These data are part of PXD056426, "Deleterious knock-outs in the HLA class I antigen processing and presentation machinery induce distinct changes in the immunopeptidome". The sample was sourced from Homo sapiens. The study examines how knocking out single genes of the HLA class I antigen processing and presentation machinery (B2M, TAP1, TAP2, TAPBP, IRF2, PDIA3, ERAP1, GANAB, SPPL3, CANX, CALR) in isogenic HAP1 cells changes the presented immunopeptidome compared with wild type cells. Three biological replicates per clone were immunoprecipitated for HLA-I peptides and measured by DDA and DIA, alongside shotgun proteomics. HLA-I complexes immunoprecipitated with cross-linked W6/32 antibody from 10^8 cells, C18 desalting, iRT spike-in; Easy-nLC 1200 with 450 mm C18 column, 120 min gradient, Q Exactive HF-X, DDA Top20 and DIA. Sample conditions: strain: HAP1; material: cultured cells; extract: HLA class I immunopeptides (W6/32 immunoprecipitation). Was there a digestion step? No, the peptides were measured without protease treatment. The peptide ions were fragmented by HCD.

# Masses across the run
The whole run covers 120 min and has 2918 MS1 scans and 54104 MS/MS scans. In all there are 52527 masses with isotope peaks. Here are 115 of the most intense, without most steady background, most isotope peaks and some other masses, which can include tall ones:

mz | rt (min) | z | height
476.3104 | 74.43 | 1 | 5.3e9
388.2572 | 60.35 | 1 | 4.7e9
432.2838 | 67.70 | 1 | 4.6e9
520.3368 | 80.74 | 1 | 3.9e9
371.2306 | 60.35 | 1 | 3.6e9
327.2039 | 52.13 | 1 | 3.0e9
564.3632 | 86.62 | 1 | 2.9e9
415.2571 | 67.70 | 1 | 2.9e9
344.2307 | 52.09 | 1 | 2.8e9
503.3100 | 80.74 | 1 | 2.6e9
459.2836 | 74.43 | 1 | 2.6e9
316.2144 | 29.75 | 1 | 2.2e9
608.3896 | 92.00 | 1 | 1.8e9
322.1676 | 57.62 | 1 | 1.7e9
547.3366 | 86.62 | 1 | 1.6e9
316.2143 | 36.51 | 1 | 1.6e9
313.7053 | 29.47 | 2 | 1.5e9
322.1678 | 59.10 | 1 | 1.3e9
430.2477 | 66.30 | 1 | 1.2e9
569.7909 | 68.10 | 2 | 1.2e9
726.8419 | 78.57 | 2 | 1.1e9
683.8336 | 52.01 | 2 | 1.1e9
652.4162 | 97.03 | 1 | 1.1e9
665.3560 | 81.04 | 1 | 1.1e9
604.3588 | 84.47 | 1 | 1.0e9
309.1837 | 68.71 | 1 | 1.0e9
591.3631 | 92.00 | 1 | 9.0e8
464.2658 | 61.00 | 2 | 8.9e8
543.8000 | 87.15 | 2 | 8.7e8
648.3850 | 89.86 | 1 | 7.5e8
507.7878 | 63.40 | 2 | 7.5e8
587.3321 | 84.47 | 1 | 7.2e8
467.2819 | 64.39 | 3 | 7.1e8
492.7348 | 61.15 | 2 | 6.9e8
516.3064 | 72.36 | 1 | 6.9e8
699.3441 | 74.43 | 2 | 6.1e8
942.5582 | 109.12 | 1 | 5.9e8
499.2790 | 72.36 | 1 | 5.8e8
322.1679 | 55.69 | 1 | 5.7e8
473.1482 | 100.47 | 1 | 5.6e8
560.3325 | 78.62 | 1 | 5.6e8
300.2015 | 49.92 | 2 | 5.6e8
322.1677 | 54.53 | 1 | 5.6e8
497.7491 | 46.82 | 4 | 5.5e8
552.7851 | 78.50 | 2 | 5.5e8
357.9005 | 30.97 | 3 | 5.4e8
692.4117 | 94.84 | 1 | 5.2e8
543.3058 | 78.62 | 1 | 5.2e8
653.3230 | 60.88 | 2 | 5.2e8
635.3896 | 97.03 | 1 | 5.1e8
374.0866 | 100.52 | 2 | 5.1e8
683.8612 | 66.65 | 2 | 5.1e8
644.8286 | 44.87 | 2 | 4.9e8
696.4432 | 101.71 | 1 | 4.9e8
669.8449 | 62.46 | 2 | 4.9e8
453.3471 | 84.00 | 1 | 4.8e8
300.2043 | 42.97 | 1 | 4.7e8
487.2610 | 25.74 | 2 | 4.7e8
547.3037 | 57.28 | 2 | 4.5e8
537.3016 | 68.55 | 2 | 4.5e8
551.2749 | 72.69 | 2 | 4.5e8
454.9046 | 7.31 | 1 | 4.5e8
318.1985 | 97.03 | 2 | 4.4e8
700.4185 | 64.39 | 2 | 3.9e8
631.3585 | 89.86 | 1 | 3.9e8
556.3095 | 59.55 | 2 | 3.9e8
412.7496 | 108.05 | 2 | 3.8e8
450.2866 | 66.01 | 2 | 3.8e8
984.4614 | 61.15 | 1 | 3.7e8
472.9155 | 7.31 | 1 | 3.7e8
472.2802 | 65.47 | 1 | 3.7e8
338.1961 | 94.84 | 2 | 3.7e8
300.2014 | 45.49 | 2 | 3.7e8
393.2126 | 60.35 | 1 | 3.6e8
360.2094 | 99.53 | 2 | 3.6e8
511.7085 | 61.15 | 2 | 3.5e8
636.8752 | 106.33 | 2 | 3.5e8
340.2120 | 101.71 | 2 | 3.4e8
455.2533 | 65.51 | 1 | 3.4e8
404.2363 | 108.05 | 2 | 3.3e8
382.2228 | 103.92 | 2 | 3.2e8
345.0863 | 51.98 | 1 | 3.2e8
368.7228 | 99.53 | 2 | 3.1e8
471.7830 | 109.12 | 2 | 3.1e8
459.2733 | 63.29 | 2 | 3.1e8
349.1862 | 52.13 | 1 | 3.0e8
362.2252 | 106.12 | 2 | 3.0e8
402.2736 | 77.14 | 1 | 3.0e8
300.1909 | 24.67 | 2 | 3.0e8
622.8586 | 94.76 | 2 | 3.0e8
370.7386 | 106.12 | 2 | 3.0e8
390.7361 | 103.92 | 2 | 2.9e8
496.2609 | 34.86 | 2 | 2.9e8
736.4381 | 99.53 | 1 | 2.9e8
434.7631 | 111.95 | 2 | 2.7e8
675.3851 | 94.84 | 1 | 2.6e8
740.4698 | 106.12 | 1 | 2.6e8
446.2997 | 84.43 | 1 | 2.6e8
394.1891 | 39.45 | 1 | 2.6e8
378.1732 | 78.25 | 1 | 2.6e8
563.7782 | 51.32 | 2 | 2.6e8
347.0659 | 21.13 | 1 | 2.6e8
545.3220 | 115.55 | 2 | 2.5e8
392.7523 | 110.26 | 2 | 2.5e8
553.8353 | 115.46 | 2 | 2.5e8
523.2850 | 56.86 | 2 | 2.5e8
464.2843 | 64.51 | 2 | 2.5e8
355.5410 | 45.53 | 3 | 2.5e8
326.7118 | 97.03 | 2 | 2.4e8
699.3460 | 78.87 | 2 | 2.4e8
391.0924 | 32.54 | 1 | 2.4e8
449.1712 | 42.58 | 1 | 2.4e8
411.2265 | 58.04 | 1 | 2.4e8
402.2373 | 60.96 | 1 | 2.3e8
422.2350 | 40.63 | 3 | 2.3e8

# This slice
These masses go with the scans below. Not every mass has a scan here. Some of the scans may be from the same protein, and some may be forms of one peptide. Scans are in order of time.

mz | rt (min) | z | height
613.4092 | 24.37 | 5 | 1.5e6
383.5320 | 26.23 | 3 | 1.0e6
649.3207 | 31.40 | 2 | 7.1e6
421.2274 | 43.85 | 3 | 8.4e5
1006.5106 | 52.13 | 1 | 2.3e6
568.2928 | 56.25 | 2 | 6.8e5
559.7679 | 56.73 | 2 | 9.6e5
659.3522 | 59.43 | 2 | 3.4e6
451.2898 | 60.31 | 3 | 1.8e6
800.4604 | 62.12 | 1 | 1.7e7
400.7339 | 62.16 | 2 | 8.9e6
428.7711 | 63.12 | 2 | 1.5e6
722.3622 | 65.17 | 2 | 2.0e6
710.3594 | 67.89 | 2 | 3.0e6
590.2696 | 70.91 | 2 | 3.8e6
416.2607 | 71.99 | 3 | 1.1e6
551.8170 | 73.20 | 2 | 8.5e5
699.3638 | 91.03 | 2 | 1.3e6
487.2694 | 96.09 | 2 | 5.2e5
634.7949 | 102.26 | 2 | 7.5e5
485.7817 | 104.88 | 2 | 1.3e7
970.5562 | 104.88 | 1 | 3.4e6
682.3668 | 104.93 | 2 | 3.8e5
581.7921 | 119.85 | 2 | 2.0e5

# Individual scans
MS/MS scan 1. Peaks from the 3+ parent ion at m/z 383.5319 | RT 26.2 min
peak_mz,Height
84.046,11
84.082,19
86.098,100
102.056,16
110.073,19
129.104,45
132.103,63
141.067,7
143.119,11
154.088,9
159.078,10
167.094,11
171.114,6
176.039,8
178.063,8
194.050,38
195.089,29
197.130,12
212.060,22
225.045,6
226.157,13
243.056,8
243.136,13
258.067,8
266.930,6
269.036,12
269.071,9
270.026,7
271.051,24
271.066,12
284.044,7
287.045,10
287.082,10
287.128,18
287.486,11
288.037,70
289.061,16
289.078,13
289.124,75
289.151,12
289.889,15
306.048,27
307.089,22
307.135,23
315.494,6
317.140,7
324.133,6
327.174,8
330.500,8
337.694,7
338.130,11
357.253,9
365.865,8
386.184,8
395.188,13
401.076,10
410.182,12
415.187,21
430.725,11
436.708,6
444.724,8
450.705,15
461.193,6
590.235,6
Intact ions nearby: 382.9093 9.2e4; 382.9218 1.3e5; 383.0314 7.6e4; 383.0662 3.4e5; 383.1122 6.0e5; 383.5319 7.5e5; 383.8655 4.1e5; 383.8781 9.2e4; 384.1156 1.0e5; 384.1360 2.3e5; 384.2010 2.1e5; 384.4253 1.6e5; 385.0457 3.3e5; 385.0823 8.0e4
Explained peaks: E-H2O immonium = 84.046; K-NH3 immonium = 84.082; L/I immonium = 86.098; E immonium = 102.056; H immonium = 110.073; y1 = 132.103; a2 = 159.078; y2-H2O = 243.136; b3 = 324.133; b7-H2O++ = 386.184; b7++ = 395.188; b8++ = 444.724; b4 = 461.193; b5 = 590.235
Plausible peptides:
* GEHHEKAVEL (99%)

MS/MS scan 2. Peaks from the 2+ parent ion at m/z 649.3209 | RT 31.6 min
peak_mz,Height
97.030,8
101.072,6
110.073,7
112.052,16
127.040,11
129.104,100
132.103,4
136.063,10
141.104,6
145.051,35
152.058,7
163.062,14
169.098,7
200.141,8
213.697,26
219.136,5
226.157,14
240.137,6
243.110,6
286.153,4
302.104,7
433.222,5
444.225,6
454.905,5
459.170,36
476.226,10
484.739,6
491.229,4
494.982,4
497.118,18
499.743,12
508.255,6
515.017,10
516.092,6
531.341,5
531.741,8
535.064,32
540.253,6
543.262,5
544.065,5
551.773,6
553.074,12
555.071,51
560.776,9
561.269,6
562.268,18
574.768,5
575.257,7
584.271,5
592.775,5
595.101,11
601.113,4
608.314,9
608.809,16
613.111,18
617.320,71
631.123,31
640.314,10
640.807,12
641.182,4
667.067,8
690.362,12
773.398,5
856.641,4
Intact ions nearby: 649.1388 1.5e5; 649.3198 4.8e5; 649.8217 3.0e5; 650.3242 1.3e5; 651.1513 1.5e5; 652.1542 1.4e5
Explained peaks: no assignments
Plausible peptides: none found

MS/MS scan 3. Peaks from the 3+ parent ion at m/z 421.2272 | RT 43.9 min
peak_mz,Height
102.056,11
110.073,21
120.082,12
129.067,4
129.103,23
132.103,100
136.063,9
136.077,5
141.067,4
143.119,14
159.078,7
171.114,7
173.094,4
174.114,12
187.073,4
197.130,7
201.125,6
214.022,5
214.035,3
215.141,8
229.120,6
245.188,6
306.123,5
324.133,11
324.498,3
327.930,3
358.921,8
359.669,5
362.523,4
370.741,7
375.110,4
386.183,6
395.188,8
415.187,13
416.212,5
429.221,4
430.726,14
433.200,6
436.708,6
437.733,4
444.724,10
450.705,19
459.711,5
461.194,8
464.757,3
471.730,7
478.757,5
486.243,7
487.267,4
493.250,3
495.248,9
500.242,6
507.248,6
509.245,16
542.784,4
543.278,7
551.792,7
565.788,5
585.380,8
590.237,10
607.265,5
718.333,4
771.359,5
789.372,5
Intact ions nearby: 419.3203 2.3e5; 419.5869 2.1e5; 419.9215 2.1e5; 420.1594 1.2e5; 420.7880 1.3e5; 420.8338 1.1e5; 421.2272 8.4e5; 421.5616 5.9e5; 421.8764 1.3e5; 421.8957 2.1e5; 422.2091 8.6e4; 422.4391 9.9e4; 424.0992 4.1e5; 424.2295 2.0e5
Against scan 1, this peptide measures about 113.09 Da heavier. The peaks in common include that scan's b3, b4, b5, b7++, b8++ and y1.
Explained peaks: E immonium = 102.056; H immonium = 110.073; y1 = 132.103; internal-AV-CO = 143.119; a2 = 159.078; internal-AV = 171.114; b2 = 187.073; internal-VE-CO = 201.125; internal-VE = 229.120; y2 = 245.188; b3-H2O = 306.123; b3 = 324.133; b6++ = 359.669; b7-H2O++ = 386.183; b7++ = 395.188; a4 = 433.200; b8++ = 444.724; b4 = 461.194; b9-H2O++ = 500.242; b9++ = 509.245; b10++ = 565.788; b5 = 590.237; b6 = 718.333; b7-H2O = 771.359; b7 = 789.372
Plausible peptides:
* GEHHEKAVELL (99%)

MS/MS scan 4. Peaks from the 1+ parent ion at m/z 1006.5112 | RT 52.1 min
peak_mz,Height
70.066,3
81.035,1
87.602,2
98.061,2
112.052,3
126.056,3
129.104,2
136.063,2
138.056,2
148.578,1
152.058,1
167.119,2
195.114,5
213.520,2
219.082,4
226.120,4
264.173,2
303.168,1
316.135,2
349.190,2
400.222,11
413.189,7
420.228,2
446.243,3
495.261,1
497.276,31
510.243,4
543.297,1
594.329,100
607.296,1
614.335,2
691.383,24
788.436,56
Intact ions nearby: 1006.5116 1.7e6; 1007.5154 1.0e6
Explained peaks: P immonium = 70.066; internal-PP-CO = 167.119; internal-PP = 195.114; b2 = 219.082; internal-PQ = 226.120; y3 = 303.168; b3 = 316.135; b4-CH4SO = 349.190; y4 = 400.222; b4 = 413.189; internal-PPPQ = 420.228; b5-CH4SO = 446.243; y5 = 497.276; b5 = 510.243; b6-CH4SO = 543.297; y6 = 594.329; b6 = 607.296; internal-PPPPPQ = 614.335; y7 = 691.383; y8 = 788.436
Plausible peptides:
* AM(ox)PPPPPQGV (99%)

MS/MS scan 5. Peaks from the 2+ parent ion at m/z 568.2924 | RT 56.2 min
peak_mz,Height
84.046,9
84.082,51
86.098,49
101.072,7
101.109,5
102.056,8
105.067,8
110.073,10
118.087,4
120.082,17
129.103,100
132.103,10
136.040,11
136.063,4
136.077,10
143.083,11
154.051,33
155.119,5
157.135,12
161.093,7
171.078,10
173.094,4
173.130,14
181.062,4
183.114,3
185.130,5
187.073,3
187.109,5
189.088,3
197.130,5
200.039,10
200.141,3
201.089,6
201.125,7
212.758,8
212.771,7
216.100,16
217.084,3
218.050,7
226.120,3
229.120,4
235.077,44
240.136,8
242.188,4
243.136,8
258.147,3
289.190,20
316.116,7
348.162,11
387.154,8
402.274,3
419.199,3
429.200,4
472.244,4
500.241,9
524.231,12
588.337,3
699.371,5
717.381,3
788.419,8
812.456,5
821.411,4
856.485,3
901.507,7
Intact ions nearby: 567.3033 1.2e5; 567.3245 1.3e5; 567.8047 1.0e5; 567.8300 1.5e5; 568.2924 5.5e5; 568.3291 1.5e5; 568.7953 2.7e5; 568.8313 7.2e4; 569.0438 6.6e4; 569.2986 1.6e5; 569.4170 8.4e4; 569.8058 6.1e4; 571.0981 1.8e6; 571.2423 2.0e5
Explained peaks: E-H2O immonium = 84.046; K-NH3 immonium = 84.082; L/I immonium = 86.098; K immonium = 101.109; E immonium = 102.056; y2-H2O = 143.083; y2 = 161.093; b2-CH4SO = 171.078; b2 = 235.077; y3 = 289.190; internal-AED = 316.116; b3 = 348.162; internal-AEDA = 387.154; y4 = 402.274; b4 = 419.199; internal-LAED = 429.200; y6 = 588.337; y7-H2O = 699.371; y7 = 717.381; y8 = 788.419; y9 = 901.507
Plausible peptides:
* SM(ox)LAEDAIKAA (99%)

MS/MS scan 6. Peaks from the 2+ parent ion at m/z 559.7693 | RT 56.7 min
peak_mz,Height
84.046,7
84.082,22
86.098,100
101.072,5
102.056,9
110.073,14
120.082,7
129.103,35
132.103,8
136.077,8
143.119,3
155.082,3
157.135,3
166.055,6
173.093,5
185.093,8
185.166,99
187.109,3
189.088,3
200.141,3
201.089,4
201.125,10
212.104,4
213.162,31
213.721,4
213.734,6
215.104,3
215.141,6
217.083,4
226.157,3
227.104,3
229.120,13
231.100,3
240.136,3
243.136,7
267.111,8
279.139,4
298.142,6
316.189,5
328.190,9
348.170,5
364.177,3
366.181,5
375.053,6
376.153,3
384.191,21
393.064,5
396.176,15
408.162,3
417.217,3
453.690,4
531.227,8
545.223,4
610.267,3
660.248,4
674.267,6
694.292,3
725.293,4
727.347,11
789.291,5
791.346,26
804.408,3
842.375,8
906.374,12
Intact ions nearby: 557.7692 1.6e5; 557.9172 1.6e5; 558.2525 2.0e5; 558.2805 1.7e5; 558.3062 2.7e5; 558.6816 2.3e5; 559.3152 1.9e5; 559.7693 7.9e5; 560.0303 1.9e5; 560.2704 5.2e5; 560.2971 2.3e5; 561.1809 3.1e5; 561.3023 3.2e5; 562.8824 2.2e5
Explained peaks: E-H2O immonium = 84.046; L/I immonium = 86.098; E immonium = 102.056; H immonium = 110.073; Y immonium = 136.077; a2 = 185.166; internal-VD-CO = 187.109; b2 = 213.162; internal-VD = 215.104; y2-H2O = 229.120; internal-HE = 267.111; b3 = 328.190; y6-CH4SO++ = 364.177; y3-H2O = 366.181; internal-DPY = 376.153; y3 = 384.191; y6++ = 396.176; internal-PYM(ox) = 408.162; y7++ = 453.690; y4 = 531.227; internal-PYM(ox)H = 545.223; internal-PYM(ox)HE = 674.267; y5 = 694.292; y6-CH4SO = 727.347; y6 = 791.346; y7-CH4SO = 842.375; y7 = 906.374
Plausible peptides:
* LVDPYM(ox)HEV (99%)

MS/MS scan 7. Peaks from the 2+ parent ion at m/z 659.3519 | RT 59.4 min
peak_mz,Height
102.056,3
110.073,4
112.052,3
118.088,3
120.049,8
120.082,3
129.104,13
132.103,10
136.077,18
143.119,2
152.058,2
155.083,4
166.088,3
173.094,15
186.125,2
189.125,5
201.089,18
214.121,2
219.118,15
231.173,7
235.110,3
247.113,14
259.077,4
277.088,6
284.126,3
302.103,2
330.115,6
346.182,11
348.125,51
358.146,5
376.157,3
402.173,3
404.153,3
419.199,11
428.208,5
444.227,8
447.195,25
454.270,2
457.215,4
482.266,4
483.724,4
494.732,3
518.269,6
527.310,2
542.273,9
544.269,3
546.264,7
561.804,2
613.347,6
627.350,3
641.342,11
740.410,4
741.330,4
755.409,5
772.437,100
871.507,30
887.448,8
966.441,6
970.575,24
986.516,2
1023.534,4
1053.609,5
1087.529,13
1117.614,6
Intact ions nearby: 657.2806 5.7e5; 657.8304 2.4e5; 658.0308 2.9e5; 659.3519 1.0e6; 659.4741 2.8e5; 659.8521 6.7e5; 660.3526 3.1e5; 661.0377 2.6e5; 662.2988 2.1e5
Explained peaks: E immonium = 102.056; y1 = 132.103; a2 = 173.094; internal-NV-CO = 186.125; b2 = 201.089; internal-NV = 214.121; internal-M(ox)V-CO = 219.118; y2 = 231.173; internal-M(ox)V = 247.113; internal-EM(ox)-H2O = 259.077; internal-EM(ox) = 277.088; b3-CH4SO = 284.126; b3-H2O = 330.115; internal-M(ox)VV = 346.182; b3 = 348.125; internal-EM(ox)V-H2O = 358.146; internal-EM(ox)V = 376.157; a4 = 419.199; b4 = 447.195; b5-CH4SO = 482.266; a5 = 518.269; internal-PRSSN = 542.273; b10++ = 544.269; b5 = 546.264; p-CH4SO++ = 627.350; internal-PRSSNV = 641.342; y7-NH3 = 755.409; y7 = 772.437; y8 = 871.507; y9 = 970.575; b10-CH4SO = 1023.534; y10-CH4SO = 1053.609; b10 = 1087.529; y10 = 1117.614
Plausible peptides:
* AEM(ox)VVPRSSNVL (99%)

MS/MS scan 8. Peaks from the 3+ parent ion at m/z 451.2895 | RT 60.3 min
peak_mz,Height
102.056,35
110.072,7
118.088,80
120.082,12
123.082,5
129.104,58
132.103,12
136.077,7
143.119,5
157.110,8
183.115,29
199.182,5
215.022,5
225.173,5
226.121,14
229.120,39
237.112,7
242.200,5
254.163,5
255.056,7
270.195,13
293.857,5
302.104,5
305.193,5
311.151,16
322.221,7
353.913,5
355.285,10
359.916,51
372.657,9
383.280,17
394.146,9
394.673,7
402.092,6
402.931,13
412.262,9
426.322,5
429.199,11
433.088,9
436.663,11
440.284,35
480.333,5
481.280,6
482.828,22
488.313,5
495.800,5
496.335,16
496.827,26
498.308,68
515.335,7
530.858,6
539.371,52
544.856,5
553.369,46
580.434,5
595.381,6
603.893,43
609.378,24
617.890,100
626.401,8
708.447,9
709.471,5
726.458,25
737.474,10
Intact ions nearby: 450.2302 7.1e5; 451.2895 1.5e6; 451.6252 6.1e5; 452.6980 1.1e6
Explained peaks: E immonium = 102.056; y1 = 118.088; y2-H2O = 229.120; a2 = 242.200; internal-PR = 254.163; b2 = 270.195; b5-NH3++ = 305.193; a3 = 355.285; b3 = 383.280; b7++ = 440.284; internal-PRII = 480.333; b4-NH3 = 481.280; b8-NH3++ = 488.313; b8++ = 496.827; b4 = 498.308; b9-NH3++ = 544.856; b9++ = 553.369; b5-NH3 = 609.378; b10++ = 617.890; b5 = 626.401; y6-H2O = 708.447; y6 = 726.458
Plausible peptides:
* RIIDKPRIIEV (99%)

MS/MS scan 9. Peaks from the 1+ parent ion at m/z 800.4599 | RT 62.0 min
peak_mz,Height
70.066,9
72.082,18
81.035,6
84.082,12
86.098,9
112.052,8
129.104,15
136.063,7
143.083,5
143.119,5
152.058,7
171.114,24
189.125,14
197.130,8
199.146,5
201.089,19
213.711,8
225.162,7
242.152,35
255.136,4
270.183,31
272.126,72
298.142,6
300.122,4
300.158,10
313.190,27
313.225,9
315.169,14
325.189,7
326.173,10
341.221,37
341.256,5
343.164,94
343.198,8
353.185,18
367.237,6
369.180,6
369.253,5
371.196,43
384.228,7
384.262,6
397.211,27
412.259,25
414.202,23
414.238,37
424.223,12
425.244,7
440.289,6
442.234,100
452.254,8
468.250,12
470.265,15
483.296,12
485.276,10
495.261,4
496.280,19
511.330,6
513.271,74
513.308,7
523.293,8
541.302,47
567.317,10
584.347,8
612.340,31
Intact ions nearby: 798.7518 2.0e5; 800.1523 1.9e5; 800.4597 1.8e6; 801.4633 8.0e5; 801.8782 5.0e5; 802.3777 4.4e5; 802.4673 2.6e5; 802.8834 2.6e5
Explained peaks: V immonium = 72.082; y2-H2O = 171.114; y2 = 189.125; b2 = 201.089; y3-H2O = 242.152; internal-AVV = 270.183; b3 = 272.126; a4 = 315.169; y4-H2O = 341.221; b4 = 343.164; internal-VVAV = 369.253; internal-EAAV = 371.196; a5 = 414.238; b5-H2O = 424.223; b5 = 442.234; a6 = 513.308; b6-H2O = 523.293; b6 = 541.302; a7 = 584.347; b7 = 612.340
Plausible peptides:
* AEAAVVAVA (40%)
* EAAVVAAAV (35%)
* EAAVAAVAV (20%)
Another sequence also explains some of the peaks.

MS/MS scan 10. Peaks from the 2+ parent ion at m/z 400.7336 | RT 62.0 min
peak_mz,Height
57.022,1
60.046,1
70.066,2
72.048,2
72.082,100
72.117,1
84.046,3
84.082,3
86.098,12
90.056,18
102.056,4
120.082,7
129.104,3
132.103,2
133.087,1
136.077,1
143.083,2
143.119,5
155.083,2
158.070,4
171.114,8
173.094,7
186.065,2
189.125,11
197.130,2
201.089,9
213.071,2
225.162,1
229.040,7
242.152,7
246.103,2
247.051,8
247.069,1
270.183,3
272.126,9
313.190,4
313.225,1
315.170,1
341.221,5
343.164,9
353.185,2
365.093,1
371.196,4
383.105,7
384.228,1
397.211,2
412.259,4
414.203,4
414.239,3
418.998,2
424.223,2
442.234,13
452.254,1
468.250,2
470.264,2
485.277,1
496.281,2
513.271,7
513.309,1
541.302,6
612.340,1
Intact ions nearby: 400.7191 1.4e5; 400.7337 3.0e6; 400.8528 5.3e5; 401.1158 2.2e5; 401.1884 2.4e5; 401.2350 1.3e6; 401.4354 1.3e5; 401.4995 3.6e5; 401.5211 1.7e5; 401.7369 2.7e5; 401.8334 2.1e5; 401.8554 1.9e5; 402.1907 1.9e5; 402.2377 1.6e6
Explained peaks: V immonium = 72.082; E-H2O immonium = 84.046; y1 = 90.056; E immonium = 102.056; internal-AA = 143.083; y2-H2O = 171.114; a2 = 173.094; y2 = 189.125; b2 = 201.089; y3-H2O = 242.152; internal-AVV = 270.183; b3 = 272.126; a4 = 315.170; y4-H2O = 341.221; b4 = 343.164; internal-EAAV = 371.196; a5 = 414.239; b5-H2O = 424.223; b5 = 442.234; a6 = 513.309; b6 = 541.302; b7 = 612.340
Plausible peptides:
* AEAAVVAVA (80%)
* AEVAAAVVA (10%)
* ALGVAEAVA (5%)
Another sequence also explains some of the peaks.

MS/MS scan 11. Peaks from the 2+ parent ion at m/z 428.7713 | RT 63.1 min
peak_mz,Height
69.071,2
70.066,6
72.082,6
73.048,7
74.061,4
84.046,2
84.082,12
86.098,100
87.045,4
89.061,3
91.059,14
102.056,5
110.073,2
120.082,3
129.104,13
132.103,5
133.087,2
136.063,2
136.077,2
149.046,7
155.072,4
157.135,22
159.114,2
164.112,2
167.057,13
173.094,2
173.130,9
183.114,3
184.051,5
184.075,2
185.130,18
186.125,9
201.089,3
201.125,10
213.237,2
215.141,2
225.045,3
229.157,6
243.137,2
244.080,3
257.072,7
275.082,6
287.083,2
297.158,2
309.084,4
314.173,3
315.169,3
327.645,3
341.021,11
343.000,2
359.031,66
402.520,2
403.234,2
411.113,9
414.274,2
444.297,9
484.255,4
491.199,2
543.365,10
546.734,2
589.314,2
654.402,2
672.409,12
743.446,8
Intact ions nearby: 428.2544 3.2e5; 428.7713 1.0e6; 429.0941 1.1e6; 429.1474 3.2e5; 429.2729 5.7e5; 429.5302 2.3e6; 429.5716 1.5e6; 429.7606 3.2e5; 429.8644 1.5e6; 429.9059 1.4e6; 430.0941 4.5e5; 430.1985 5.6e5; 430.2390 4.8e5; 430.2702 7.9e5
Explained peaks: V immonium = 72.082; E-H2O immonium = 84.046; L/I immonium = 86.098; E immonium = 102.056; y1 = 132.103; a2 = 157.135; b2 = 185.130; b3 = 314.173; y4 = 444.297; y5 = 543.365; y6-H2O = 654.402; y6 = 672.409; y7 = 743.446
Plausible peptides:
* LAEVGRVL (95%)

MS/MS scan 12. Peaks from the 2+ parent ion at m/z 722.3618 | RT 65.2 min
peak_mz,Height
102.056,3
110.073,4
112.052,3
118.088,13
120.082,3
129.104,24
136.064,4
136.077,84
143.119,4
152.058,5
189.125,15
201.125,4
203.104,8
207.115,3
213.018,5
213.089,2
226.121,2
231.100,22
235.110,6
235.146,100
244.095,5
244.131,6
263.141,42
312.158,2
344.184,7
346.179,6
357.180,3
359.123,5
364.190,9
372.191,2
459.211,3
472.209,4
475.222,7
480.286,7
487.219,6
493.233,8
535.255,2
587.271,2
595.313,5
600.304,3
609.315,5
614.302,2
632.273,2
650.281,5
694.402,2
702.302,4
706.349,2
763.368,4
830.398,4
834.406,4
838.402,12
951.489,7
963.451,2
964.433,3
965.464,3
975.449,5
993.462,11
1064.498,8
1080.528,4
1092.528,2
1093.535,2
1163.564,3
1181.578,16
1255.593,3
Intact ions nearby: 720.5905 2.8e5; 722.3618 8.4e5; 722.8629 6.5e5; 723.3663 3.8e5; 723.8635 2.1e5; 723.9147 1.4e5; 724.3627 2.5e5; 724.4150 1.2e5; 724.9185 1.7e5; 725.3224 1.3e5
Explained peaks: E immonium = 102.056; y1 = 118.088; Y immonium = 136.077; y2 = 189.125; internal-VT = 201.125; internal-TE-CO = 203.104; internal-YA-CO = 207.115; internal-TE-H2O = 213.089; internal-TE = 231.100; internal-YA = 235.110; a2 = 235.146; internal-DQ = 244.095; internal-DK = 244.131; b2 = 263.141; internal-TEI = 344.184; b3-H2O = 346.179; internal-IDQ = 357.180; internal-DQD = 359.123; b3 = 364.190; internal-QDK = 372.191; internal-TEID = 459.211; internal-IDQD = 472.209; b4-H2O = 475.222; y4 = 480.286; internal-DQDK = 487.219; b4 = 493.233; internal-QDKY = 535.255; y5 = 595.313; y6-NH3 = 706.349; y7 = 838.402; y8 = 951.489; b8 = 964.433; y9 = 1080.528; b9 = 1092.528; b9 13C = 1093.535; y10-H2O = 1163.564; y10 = 1181.578; b10 = 1255.593
Plausible peptides:
* YVTEIDQDKYAV (99%)

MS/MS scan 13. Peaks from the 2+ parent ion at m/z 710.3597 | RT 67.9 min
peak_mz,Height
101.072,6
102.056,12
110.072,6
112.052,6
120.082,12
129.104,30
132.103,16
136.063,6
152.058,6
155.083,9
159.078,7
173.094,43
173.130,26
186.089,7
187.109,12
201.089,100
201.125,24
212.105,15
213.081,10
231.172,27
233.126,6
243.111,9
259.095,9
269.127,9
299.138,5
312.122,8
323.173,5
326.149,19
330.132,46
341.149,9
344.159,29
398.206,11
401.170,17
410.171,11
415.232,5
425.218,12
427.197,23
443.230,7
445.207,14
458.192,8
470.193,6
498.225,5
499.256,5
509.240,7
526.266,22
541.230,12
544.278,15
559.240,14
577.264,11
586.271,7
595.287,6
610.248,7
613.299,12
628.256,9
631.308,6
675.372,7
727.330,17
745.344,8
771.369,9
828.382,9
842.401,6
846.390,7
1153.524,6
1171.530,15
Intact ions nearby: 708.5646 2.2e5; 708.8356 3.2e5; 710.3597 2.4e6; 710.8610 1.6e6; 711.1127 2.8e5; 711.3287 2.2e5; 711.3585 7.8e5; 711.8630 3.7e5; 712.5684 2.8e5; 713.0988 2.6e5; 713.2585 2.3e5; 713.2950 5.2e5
Explained peaks: Q immonium = 101.072; E immonium = 102.056; y1 = 132.103; internal-GT = 159.078; a2 = 173.094; internal-VT-CO = 173.130; internal-GQ = 186.089; internal-SV = 187.109; b2 = 201.089; internal-VT = 201.125; y2 = 231.172; internal-GGQ = 243.111; internal-EE = 259.095; b3-H2O = 312.122; b3 = 330.132; internal-TGGQ = 344.159; b4 = 401.170; b5 = 458.192; b6-H2O = 541.230; b6 = 559.240; y7 = 675.372; b8-H2O = 727.330; b8 = 745.344; b9-H2O = 828.382; b9 = 846.390; b13-H2O = 1171.530
Plausible peptides:
* AEEAGTSVTGGQTVL (99%)

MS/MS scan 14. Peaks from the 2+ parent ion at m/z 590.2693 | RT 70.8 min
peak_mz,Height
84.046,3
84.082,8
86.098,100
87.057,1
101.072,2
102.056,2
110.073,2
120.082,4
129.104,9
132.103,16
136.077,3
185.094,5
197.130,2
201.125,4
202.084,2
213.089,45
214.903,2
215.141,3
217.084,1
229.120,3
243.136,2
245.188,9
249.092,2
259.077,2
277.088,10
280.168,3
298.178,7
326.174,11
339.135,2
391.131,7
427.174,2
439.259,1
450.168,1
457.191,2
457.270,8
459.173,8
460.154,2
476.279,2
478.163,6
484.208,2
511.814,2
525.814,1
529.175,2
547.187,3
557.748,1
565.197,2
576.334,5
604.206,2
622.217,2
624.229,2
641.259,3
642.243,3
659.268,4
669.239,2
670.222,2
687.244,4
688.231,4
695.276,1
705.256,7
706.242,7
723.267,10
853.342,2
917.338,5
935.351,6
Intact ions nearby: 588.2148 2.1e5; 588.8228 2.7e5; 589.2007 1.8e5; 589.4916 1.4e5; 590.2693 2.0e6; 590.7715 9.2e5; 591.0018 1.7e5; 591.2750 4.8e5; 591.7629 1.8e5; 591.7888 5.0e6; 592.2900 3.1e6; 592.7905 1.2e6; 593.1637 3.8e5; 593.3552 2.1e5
Explained peaks: E-H2O immonium = 84.046; L/I immonium = 86.098; N immonium = 87.057; E immonium = 102.056; y1 = 132.103; internal-DI-CO = 201.125; internal-NS = 202.084; b2-CH4SO = 213.089; internal-DI = 229.120; y2 = 245.188; a2 = 249.092; b2-H2O = 259.077; b2 = 277.088; internal-PDI = 326.174; b3 = 391.131; y4-H2O = 439.259; a4 = 450.168; y4 = 457.270; b4-H2O = 460.154; b4 = 478.163; b5-H2O = 547.187; b5 = 565.197; b6-H2O = 604.206; b6 = 622.217; b7-CH4SO = 659.268; a7 = 695.276; b7-H2O = 705.256; b7-NH3 = 706.242; b7 = 723.267; b9-H2O = 917.338; b9 = 935.351
Plausible peptides:
* M(ox)ENSSGTPDIL (99%)

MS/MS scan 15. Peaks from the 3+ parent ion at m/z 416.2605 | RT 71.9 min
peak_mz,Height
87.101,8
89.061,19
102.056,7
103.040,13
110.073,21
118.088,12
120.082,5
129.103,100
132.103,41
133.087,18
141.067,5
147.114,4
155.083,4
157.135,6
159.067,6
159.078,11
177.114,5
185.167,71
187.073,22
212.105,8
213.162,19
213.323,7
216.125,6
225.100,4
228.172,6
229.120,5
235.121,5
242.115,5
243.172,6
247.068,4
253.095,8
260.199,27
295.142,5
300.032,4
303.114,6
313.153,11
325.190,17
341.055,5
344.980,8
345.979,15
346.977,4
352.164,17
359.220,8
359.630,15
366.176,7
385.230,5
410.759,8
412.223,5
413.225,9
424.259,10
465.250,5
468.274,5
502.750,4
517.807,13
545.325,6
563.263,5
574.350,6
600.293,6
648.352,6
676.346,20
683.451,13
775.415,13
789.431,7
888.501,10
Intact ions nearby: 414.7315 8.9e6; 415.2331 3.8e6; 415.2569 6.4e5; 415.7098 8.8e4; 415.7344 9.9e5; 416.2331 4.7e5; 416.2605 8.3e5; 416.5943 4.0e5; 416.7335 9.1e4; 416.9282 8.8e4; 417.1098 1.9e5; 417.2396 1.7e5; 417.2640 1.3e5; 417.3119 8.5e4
Explained peaks: H immonium = 110.073; y1 = 132.103; a2 = 185.167; b2 = 213.162; y2-NH3 = 243.172; y2 = 260.199; internal-PNI = 325.190; internal-VDH = 352.164; y7++ = 410.759; internal-PNIV = 424.259; internal-LVDH = 465.250; y8++ = 468.274; y9++ = 517.807; y10++ = 574.350; y6 = 683.451; b7 = 775.415; b8 = 888.501
Plausible peptides:
* VLVDHPNIVKL (99%)

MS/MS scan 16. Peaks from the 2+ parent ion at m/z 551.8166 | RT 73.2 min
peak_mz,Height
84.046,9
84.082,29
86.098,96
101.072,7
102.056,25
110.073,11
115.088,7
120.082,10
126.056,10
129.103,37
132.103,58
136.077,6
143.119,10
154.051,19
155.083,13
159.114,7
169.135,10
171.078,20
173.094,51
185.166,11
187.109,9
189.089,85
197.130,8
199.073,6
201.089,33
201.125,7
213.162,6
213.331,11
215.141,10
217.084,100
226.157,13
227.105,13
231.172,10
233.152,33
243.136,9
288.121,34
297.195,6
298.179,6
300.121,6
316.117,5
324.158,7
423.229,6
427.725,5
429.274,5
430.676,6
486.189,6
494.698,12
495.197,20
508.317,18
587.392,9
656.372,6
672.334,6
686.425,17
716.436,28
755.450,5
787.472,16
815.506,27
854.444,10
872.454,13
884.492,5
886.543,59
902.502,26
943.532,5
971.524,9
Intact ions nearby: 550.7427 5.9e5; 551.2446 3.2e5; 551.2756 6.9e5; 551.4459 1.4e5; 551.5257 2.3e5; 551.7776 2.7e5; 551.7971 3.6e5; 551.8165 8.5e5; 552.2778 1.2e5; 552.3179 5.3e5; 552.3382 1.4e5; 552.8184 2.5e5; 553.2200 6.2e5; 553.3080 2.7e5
Explained peaks: E-H2O immonium = 84.046; L/I immonium = 86.098; E immonium = 102.056; y1 = 132.103; internal-SV-CO = 159.114; internal-EA-CO = 173.094; internal-SV = 187.109; a2 = 189.089; b2-H2O = 199.073; internal-EA = 201.089; internal-LS = 201.125; y2-H2O = 213.162; b2 = 217.084; y2 = 231.172; b3 = 288.121; b8-H2O++ = 427.725; y5 = 587.392; b6 = 672.334; y6 = 716.436; y7 = 815.506; b8-H2O = 854.444; b8 = 872.454; y8 = 886.543; a9 = 943.532; b9 = 971.524
Plausible peptides:
* SEAVERLSVL (99%)

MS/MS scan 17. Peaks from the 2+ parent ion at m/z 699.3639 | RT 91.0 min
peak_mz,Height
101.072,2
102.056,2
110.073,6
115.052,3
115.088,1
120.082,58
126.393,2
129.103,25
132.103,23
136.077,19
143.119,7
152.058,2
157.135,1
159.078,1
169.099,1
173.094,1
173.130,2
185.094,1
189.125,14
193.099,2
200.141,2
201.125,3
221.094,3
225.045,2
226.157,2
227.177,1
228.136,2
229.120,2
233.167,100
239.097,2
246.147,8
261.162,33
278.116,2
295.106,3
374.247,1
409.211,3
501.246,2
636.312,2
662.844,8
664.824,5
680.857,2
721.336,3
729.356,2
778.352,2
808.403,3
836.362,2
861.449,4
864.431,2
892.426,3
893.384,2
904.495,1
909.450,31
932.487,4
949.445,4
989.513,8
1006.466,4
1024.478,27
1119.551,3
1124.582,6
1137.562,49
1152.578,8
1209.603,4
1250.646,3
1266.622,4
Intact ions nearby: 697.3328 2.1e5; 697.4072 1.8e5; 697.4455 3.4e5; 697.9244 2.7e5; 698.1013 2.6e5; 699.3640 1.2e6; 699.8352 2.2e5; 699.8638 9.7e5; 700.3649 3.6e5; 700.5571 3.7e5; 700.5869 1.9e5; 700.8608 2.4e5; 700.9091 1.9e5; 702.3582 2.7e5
Explained peaks: internal-GG = 115.052; F immonium = 120.082; y1 = 132.103; Y immonium = 136.077; y2 = 189.125; internal-GY-CO = 193.099; internal-ID-CO = 201.125; internal-GY = 221.094; internal-II = 227.177; y3-H2O = 228.136; internal-ID = 229.120; a2 = 233.167; y3 = 246.147; b2 = 261.162; internal-GYG = 278.116; b3 = 374.247; y4 = 409.211; y8 = 808.403; b7 = 861.449; y9-NH3 = 892.426; a8 = 904.495; y9 = 909.450; b8 = 932.487; b9 = 989.513; y10-H2O = 1006.466; y10 = 1024.478; y11-H2O = 1119.551; a10 = 1124.582; y11 = 1137.562; b10 = 1152.578; b11 = 1209.603; y12 = 1250.646; b12 = 1266.622
Plausible peptides:
* FIIDTRDAGYGGL (99%)

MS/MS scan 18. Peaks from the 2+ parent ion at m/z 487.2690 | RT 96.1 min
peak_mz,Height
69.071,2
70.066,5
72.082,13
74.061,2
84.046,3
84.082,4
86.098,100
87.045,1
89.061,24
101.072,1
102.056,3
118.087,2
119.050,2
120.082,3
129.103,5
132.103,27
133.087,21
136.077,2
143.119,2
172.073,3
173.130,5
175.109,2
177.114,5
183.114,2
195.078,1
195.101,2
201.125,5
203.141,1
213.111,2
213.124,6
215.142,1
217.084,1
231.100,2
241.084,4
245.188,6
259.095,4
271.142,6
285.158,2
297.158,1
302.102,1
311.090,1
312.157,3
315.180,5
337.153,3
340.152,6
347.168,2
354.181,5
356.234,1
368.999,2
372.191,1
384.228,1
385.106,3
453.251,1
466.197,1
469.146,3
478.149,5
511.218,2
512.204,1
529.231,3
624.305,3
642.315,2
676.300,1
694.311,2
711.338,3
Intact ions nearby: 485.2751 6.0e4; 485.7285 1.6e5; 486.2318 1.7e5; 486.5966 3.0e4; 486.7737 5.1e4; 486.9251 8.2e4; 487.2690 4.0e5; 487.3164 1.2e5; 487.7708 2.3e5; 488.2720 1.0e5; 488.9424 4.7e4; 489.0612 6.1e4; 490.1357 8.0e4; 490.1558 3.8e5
Explained peaks: V immonium = 72.082; E-H2O immonium = 84.046; L/I immonium = 86.098; a1 = 102.056; y1 = 132.103; internal-GN = 172.073; internal-IS-CO = 173.130; internal-IS-H2O = 183.114; internal-IS = 201.125; a2 = 231.100; b2-H2O = 241.084; y2 = 245.188; b2 = 259.095; internal-VGN = 271.142; internal-GNI = 285.158; b3-H2O = 340.152; internal-GNIS = 372.191; internal-VGNI = 384.228; b5-H2O = 511.218; b5-NH3 = 512.204; b5 = 529.231; b6-H2O = 624.305; b6 = 642.315; b7-H2O = 711.338
Plausible peptides:
* EEVGNISIL (99%)

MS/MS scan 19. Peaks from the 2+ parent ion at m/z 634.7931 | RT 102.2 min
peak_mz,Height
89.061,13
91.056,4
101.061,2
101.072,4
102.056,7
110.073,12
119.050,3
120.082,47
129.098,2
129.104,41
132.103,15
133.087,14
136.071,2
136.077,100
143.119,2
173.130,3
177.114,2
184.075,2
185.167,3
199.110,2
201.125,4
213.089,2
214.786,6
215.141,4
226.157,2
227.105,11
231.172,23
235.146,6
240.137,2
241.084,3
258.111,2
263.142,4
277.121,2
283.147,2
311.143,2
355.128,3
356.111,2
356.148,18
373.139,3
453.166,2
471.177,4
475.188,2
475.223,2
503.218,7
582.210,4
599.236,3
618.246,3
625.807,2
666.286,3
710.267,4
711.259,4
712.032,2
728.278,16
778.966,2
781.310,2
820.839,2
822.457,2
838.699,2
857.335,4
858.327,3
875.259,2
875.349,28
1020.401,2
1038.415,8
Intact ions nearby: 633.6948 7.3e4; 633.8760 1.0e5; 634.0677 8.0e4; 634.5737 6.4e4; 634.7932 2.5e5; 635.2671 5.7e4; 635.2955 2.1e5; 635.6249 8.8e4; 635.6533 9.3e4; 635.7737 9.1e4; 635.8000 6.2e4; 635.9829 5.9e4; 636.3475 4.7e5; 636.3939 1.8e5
Explained peaks: a1 = 101.072; E immonium = 102.056; F immonium = 120.082; y1 = 132.103; Y immonium = 136.077; internal-PE-CO = 199.110; internal-DP = 213.089; internal-PE = 227.105; y2 = 231.172; internal-YV-CO = 235.146; b2-NH3 = 241.084; b2 = 258.111; internal-YV = 263.142; internal-EF = 277.121; internal-FY-CO = 283.147; internal-FY = 311.143; b3-H2O = 355.128; b3-NH3 = 356.111; internal-PEE = 356.148; b3 = 373.139; b4-NH3 = 453.166; internal-EDPE = 471.177; internal-PEEF = 503.218; b5-NH3 = 582.210; b5 = 599.236; internal-PEEFY = 666.286; b6-H2O = 710.267; b6-NH3 = 711.259; b6 = 728.278; b7-H2O = 857.335; b7-NH3 = 858.327; b7 = 875.349; b8-H2O = 1020.401; b8 = 1038.415
Plausible peptides:
* QEDPEEFYVL (99%)

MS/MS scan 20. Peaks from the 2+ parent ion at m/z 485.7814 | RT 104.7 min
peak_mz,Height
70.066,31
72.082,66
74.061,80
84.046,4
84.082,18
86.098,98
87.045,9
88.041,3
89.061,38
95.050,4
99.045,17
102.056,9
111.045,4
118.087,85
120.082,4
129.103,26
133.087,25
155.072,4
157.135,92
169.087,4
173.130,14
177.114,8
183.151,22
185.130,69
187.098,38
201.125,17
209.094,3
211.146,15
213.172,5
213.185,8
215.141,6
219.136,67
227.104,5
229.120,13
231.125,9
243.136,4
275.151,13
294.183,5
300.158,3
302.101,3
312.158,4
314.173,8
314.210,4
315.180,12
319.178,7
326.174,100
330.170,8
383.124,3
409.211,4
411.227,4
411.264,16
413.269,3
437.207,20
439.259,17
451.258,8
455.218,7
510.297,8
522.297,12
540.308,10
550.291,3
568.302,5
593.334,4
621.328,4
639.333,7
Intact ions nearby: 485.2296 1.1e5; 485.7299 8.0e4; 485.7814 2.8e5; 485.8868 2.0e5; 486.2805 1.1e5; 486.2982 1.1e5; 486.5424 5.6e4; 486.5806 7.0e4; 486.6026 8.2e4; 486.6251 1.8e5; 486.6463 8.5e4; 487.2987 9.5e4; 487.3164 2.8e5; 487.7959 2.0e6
Explained peaks: P immonium = 70.066; V immonium = 72.082; T immonium = 74.061; E-H2O immonium = 84.046; L/I immonium = 86.098; D immonium = 88.041; E immonium = 102.056; y1 = 118.087; a2 = 157.135; internal-PI-CO = 183.151; b2 = 185.130; y2-H2O = 201.125; internal-EP-H2O = 209.094; internal-PI = 211.146; internal-IT = 215.141; y2 = 219.136; internal-EP = 227.104; internal-ID = 229.120; internal-LE = 243.136; internal-DIT-H2O = 312.158; b3 = 314.173; y3-H2O = 314.210; internal-PID = 326.174; internal-DIT = 330.170; b4 = 411.227; internal-PIDI = 439.259; internal-EPID = 455.218; internal-PIDIT = 540.308; b6-H2O = 621.328
Plausible peptides:
* ALEPIDITV (99%)

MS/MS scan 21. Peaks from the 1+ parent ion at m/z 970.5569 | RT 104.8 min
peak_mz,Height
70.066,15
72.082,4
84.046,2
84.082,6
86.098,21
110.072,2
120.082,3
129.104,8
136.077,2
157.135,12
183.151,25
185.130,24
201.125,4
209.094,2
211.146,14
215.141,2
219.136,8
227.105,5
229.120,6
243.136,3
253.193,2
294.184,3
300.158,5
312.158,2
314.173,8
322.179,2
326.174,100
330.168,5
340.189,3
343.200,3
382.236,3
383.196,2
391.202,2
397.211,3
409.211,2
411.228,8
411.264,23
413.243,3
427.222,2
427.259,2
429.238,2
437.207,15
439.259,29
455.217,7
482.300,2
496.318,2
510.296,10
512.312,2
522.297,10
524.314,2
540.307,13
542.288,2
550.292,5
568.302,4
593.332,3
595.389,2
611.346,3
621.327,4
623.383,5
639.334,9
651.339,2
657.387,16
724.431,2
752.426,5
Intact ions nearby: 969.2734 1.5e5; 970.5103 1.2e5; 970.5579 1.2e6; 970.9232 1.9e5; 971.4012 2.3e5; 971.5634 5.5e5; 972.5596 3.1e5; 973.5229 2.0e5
Same neutral mass as scan 20, in a different charge state and at about the same time. The peaks in common include scan 20's b2, b3, b4 and y2.
Explained peaks: P immonium = 70.066; V immonium = 72.082; E-H2O immonium = 84.046; L/I immonium = 86.098; a2 = 157.135; b2 = 185.130; y2-H2O = 201.125; y2 = 219.136; internal-DIT-H2O = 312.158; b3 = 314.173; internal-LEP-H2O = 322.179; internal-PID = 326.174; internal-DIT = 330.168; internal-LEP = 340.189; b4 = 411.228; y4-H2O = 429.238; internal-PIDI = 439.259; internal-EPID = 455.217; a5 = 496.318; b5 = 524.314; internal-PIDIT = 540.307; a6 = 611.346; b6-H2O = 621.327; b6 = 639.334; y6 = 657.387; a7 = 724.431; b7 = 752.426
Plausible peptides:
* ALEPIDITV (99%)

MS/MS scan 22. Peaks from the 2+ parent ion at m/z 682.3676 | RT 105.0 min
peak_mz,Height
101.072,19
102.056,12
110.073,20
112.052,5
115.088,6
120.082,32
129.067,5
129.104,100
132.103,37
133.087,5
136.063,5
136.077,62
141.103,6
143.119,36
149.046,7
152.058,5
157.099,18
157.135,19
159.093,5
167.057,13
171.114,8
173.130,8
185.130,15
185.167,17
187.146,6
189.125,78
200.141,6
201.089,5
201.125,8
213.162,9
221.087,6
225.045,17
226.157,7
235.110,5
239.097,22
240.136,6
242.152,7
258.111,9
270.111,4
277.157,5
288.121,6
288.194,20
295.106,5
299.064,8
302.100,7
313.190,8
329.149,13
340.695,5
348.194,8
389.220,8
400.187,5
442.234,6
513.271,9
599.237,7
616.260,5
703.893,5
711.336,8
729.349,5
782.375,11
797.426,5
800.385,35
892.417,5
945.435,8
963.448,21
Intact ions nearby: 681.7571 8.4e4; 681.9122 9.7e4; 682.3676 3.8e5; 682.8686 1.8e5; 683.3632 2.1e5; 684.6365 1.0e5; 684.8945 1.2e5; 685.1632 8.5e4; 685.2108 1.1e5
Explained peaks: Q immonium = 101.072; E immonium = 102.056; y1 = 132.103; Y immonium = 136.077; a2 = 157.135; y2-H2O = 171.114; b2 = 185.130; y2 = 189.125; internal-EAS-H2O = 270.111; internal-EAS = 288.121; y3 = 288.194; b3 = 313.190; internal-QEA = 329.149; internal-AYL = 348.194; b4 = 442.234; b5 = 513.271; b7-H2O = 711.336; b7 = 729.349; b8-H2O = 782.375; b8 = 800.385; b9-H2O = 945.435; b9 = 963.448
Plausible peptides:
* ALQEASEAYLVGL (99%)

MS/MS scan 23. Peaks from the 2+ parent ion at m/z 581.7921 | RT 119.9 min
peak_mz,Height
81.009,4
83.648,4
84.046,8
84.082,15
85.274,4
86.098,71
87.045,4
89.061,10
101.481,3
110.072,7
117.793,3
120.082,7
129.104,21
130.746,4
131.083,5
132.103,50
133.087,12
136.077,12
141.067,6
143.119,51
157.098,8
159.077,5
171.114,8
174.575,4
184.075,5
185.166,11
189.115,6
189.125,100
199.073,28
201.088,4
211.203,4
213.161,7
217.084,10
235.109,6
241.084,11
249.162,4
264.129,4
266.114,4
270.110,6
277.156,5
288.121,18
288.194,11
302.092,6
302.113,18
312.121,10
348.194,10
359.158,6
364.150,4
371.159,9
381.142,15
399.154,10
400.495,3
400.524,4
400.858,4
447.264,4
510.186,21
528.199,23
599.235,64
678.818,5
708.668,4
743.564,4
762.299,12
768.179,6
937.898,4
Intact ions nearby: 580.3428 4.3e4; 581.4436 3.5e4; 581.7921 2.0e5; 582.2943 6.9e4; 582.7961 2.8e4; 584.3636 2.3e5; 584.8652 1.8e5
Against scan 22, this peptide measures about 201.15 Da lighter. The peaks in common include that scan's y1, y2 and y3. Moved by the same mass: that scan's b4 to 241.084 (b2 here), b5 to 312.121 (b3 here), b7 to 528.199 (b5 here), b8 to 599.235 (b6 here), b9 to 762.299 (b7 here).
Explained peaks: a1 = 84.046; L/I immonium = 86.098; internal-VG-CO = 129.104; internal-AS-CO = 131.083; y1 = 132.103; Y immonium = 136.077; internal-AS-H2O = 141.067; internal-VG = 157.098; internal-AS = 159.077; y2-H2O = 171.114; internal-LV-CO = 185.166; y2 = 189.125; internal-SE-H2O = 199.073; internal-EA = 201.088; internal-LV = 213.161; internal-SE = 217.084; internal-AY = 235.109; b2 = 241.084; internal-YL-CO = 249.162; internal-EAS-H2O = 270.110; internal-YL = 277.156; internal-EAS = 288.121; y3 = 288.194; b3 = 312.121; internal-AYL = 348.194; internal-ASEA = 359.158; internal-EAY = 364.150; a4 = 371.159; b4-H2O = 381.142; b4 = 399.154; internal-AYLV = 447.264; b5-H2O = 510.186; b5 = 528.199; b6 = 599.235; b7 = 762.299
Plausible peptides:
* (pyro)-QEASEAYLVGL (99%)

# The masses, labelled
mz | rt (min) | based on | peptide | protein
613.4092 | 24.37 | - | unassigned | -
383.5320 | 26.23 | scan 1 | GEHHEKAVEL | LIN7A (or a close relative)
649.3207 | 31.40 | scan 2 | unassigned | -
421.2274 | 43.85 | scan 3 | GEHHEKAVELL | LIN7A (or a close relative)
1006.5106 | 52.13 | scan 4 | AM(ox)PPPPPQGV | RAD21
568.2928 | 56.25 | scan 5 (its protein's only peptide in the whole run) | SM(ox)LAEDAIKAA | ISCU (rests on one peptide)
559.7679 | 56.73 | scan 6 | LVDPYM(ox)HEV | TAF2
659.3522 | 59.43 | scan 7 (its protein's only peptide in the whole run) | AEM(ox)VVPRSSNVL | ATP6V1C1 (rests on one peptide)
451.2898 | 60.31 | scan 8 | RIIDKPRIIEV | SEPHS1
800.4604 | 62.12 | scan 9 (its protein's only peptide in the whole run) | AEAAVVAVA (only a guess) | SELENOH, if the peptide is right (rests on one peptide)
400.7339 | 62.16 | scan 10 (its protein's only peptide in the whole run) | AEAAVVAVA (uncertain) | SELENOH, if the peptide is right (rests on one peptide)
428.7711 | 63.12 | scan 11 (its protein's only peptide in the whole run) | LAEVGRVL | METTL13 (rests on one peptide)
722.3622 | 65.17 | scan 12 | YVTEIDQDKYAV | FLNA
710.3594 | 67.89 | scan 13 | AEEAGTSVTGGQTVL | SEPHS1
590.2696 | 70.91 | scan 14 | M(ox)ENSSGTPDIL | AURKB
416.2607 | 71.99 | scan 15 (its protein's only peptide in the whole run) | VLVDHPNIVKL | NRBP2 (rests on one peptide)
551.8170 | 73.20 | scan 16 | SEAVERLSVL | UBXN6
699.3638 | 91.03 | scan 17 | FIIDTRDAGYGGL | FLNA
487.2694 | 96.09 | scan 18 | EEVGNISIL | RAD21
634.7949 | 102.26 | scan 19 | QEDPEEFYVL | UBXN6
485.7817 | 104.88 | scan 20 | ALEPIDITV | RAD21
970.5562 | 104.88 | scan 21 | ALEPIDITV | RAD21
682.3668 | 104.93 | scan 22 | ALQEASEAYLVGL | H3-3A (or a close relative)
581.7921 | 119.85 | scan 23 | (pyro)-QEASEAYLVGL | H3-3A (or a close relative)

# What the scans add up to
- Scans 1 and 3: 2 peptides of Protein lin-7 homolog A (LIN7A, O14910). These scans cover residues 165-175 of its 233 residues. Each could also come from a close relative.
- Scans 4, 18, 20 and 21: 3 peptides of Double-strand-break repair protein rad21 homolog (RAD21, O60216). These scans cover residues 147-155, 305-313 and 467-476 of its 631 residues.
- Scans 8 and 13: 2 peptides of Selenide, water dikinase 1 (SEPHS1, P49903). These scans cover residues 152-166 and 365-375 of its 392 residues.
- Scans 12 and 17: 2 peptides of Filamin-A (FLNA, P21333). These scans cover residues 2068-2080 and 2379-2390 of its 2647 residues.
- Scans 16 and 19: 2 peptides of UBX domain-containing protein 6 (UBXN6, Q9BZV1). These scans cover residues 233-242 and 308-317 of its 441 residues.
- Scans 22 and 23: 2 peptides of Histone H3.3 (H3-3A, P84243). These scans cover residues 92-104 of its 136 residues. Each could also come from a close relative.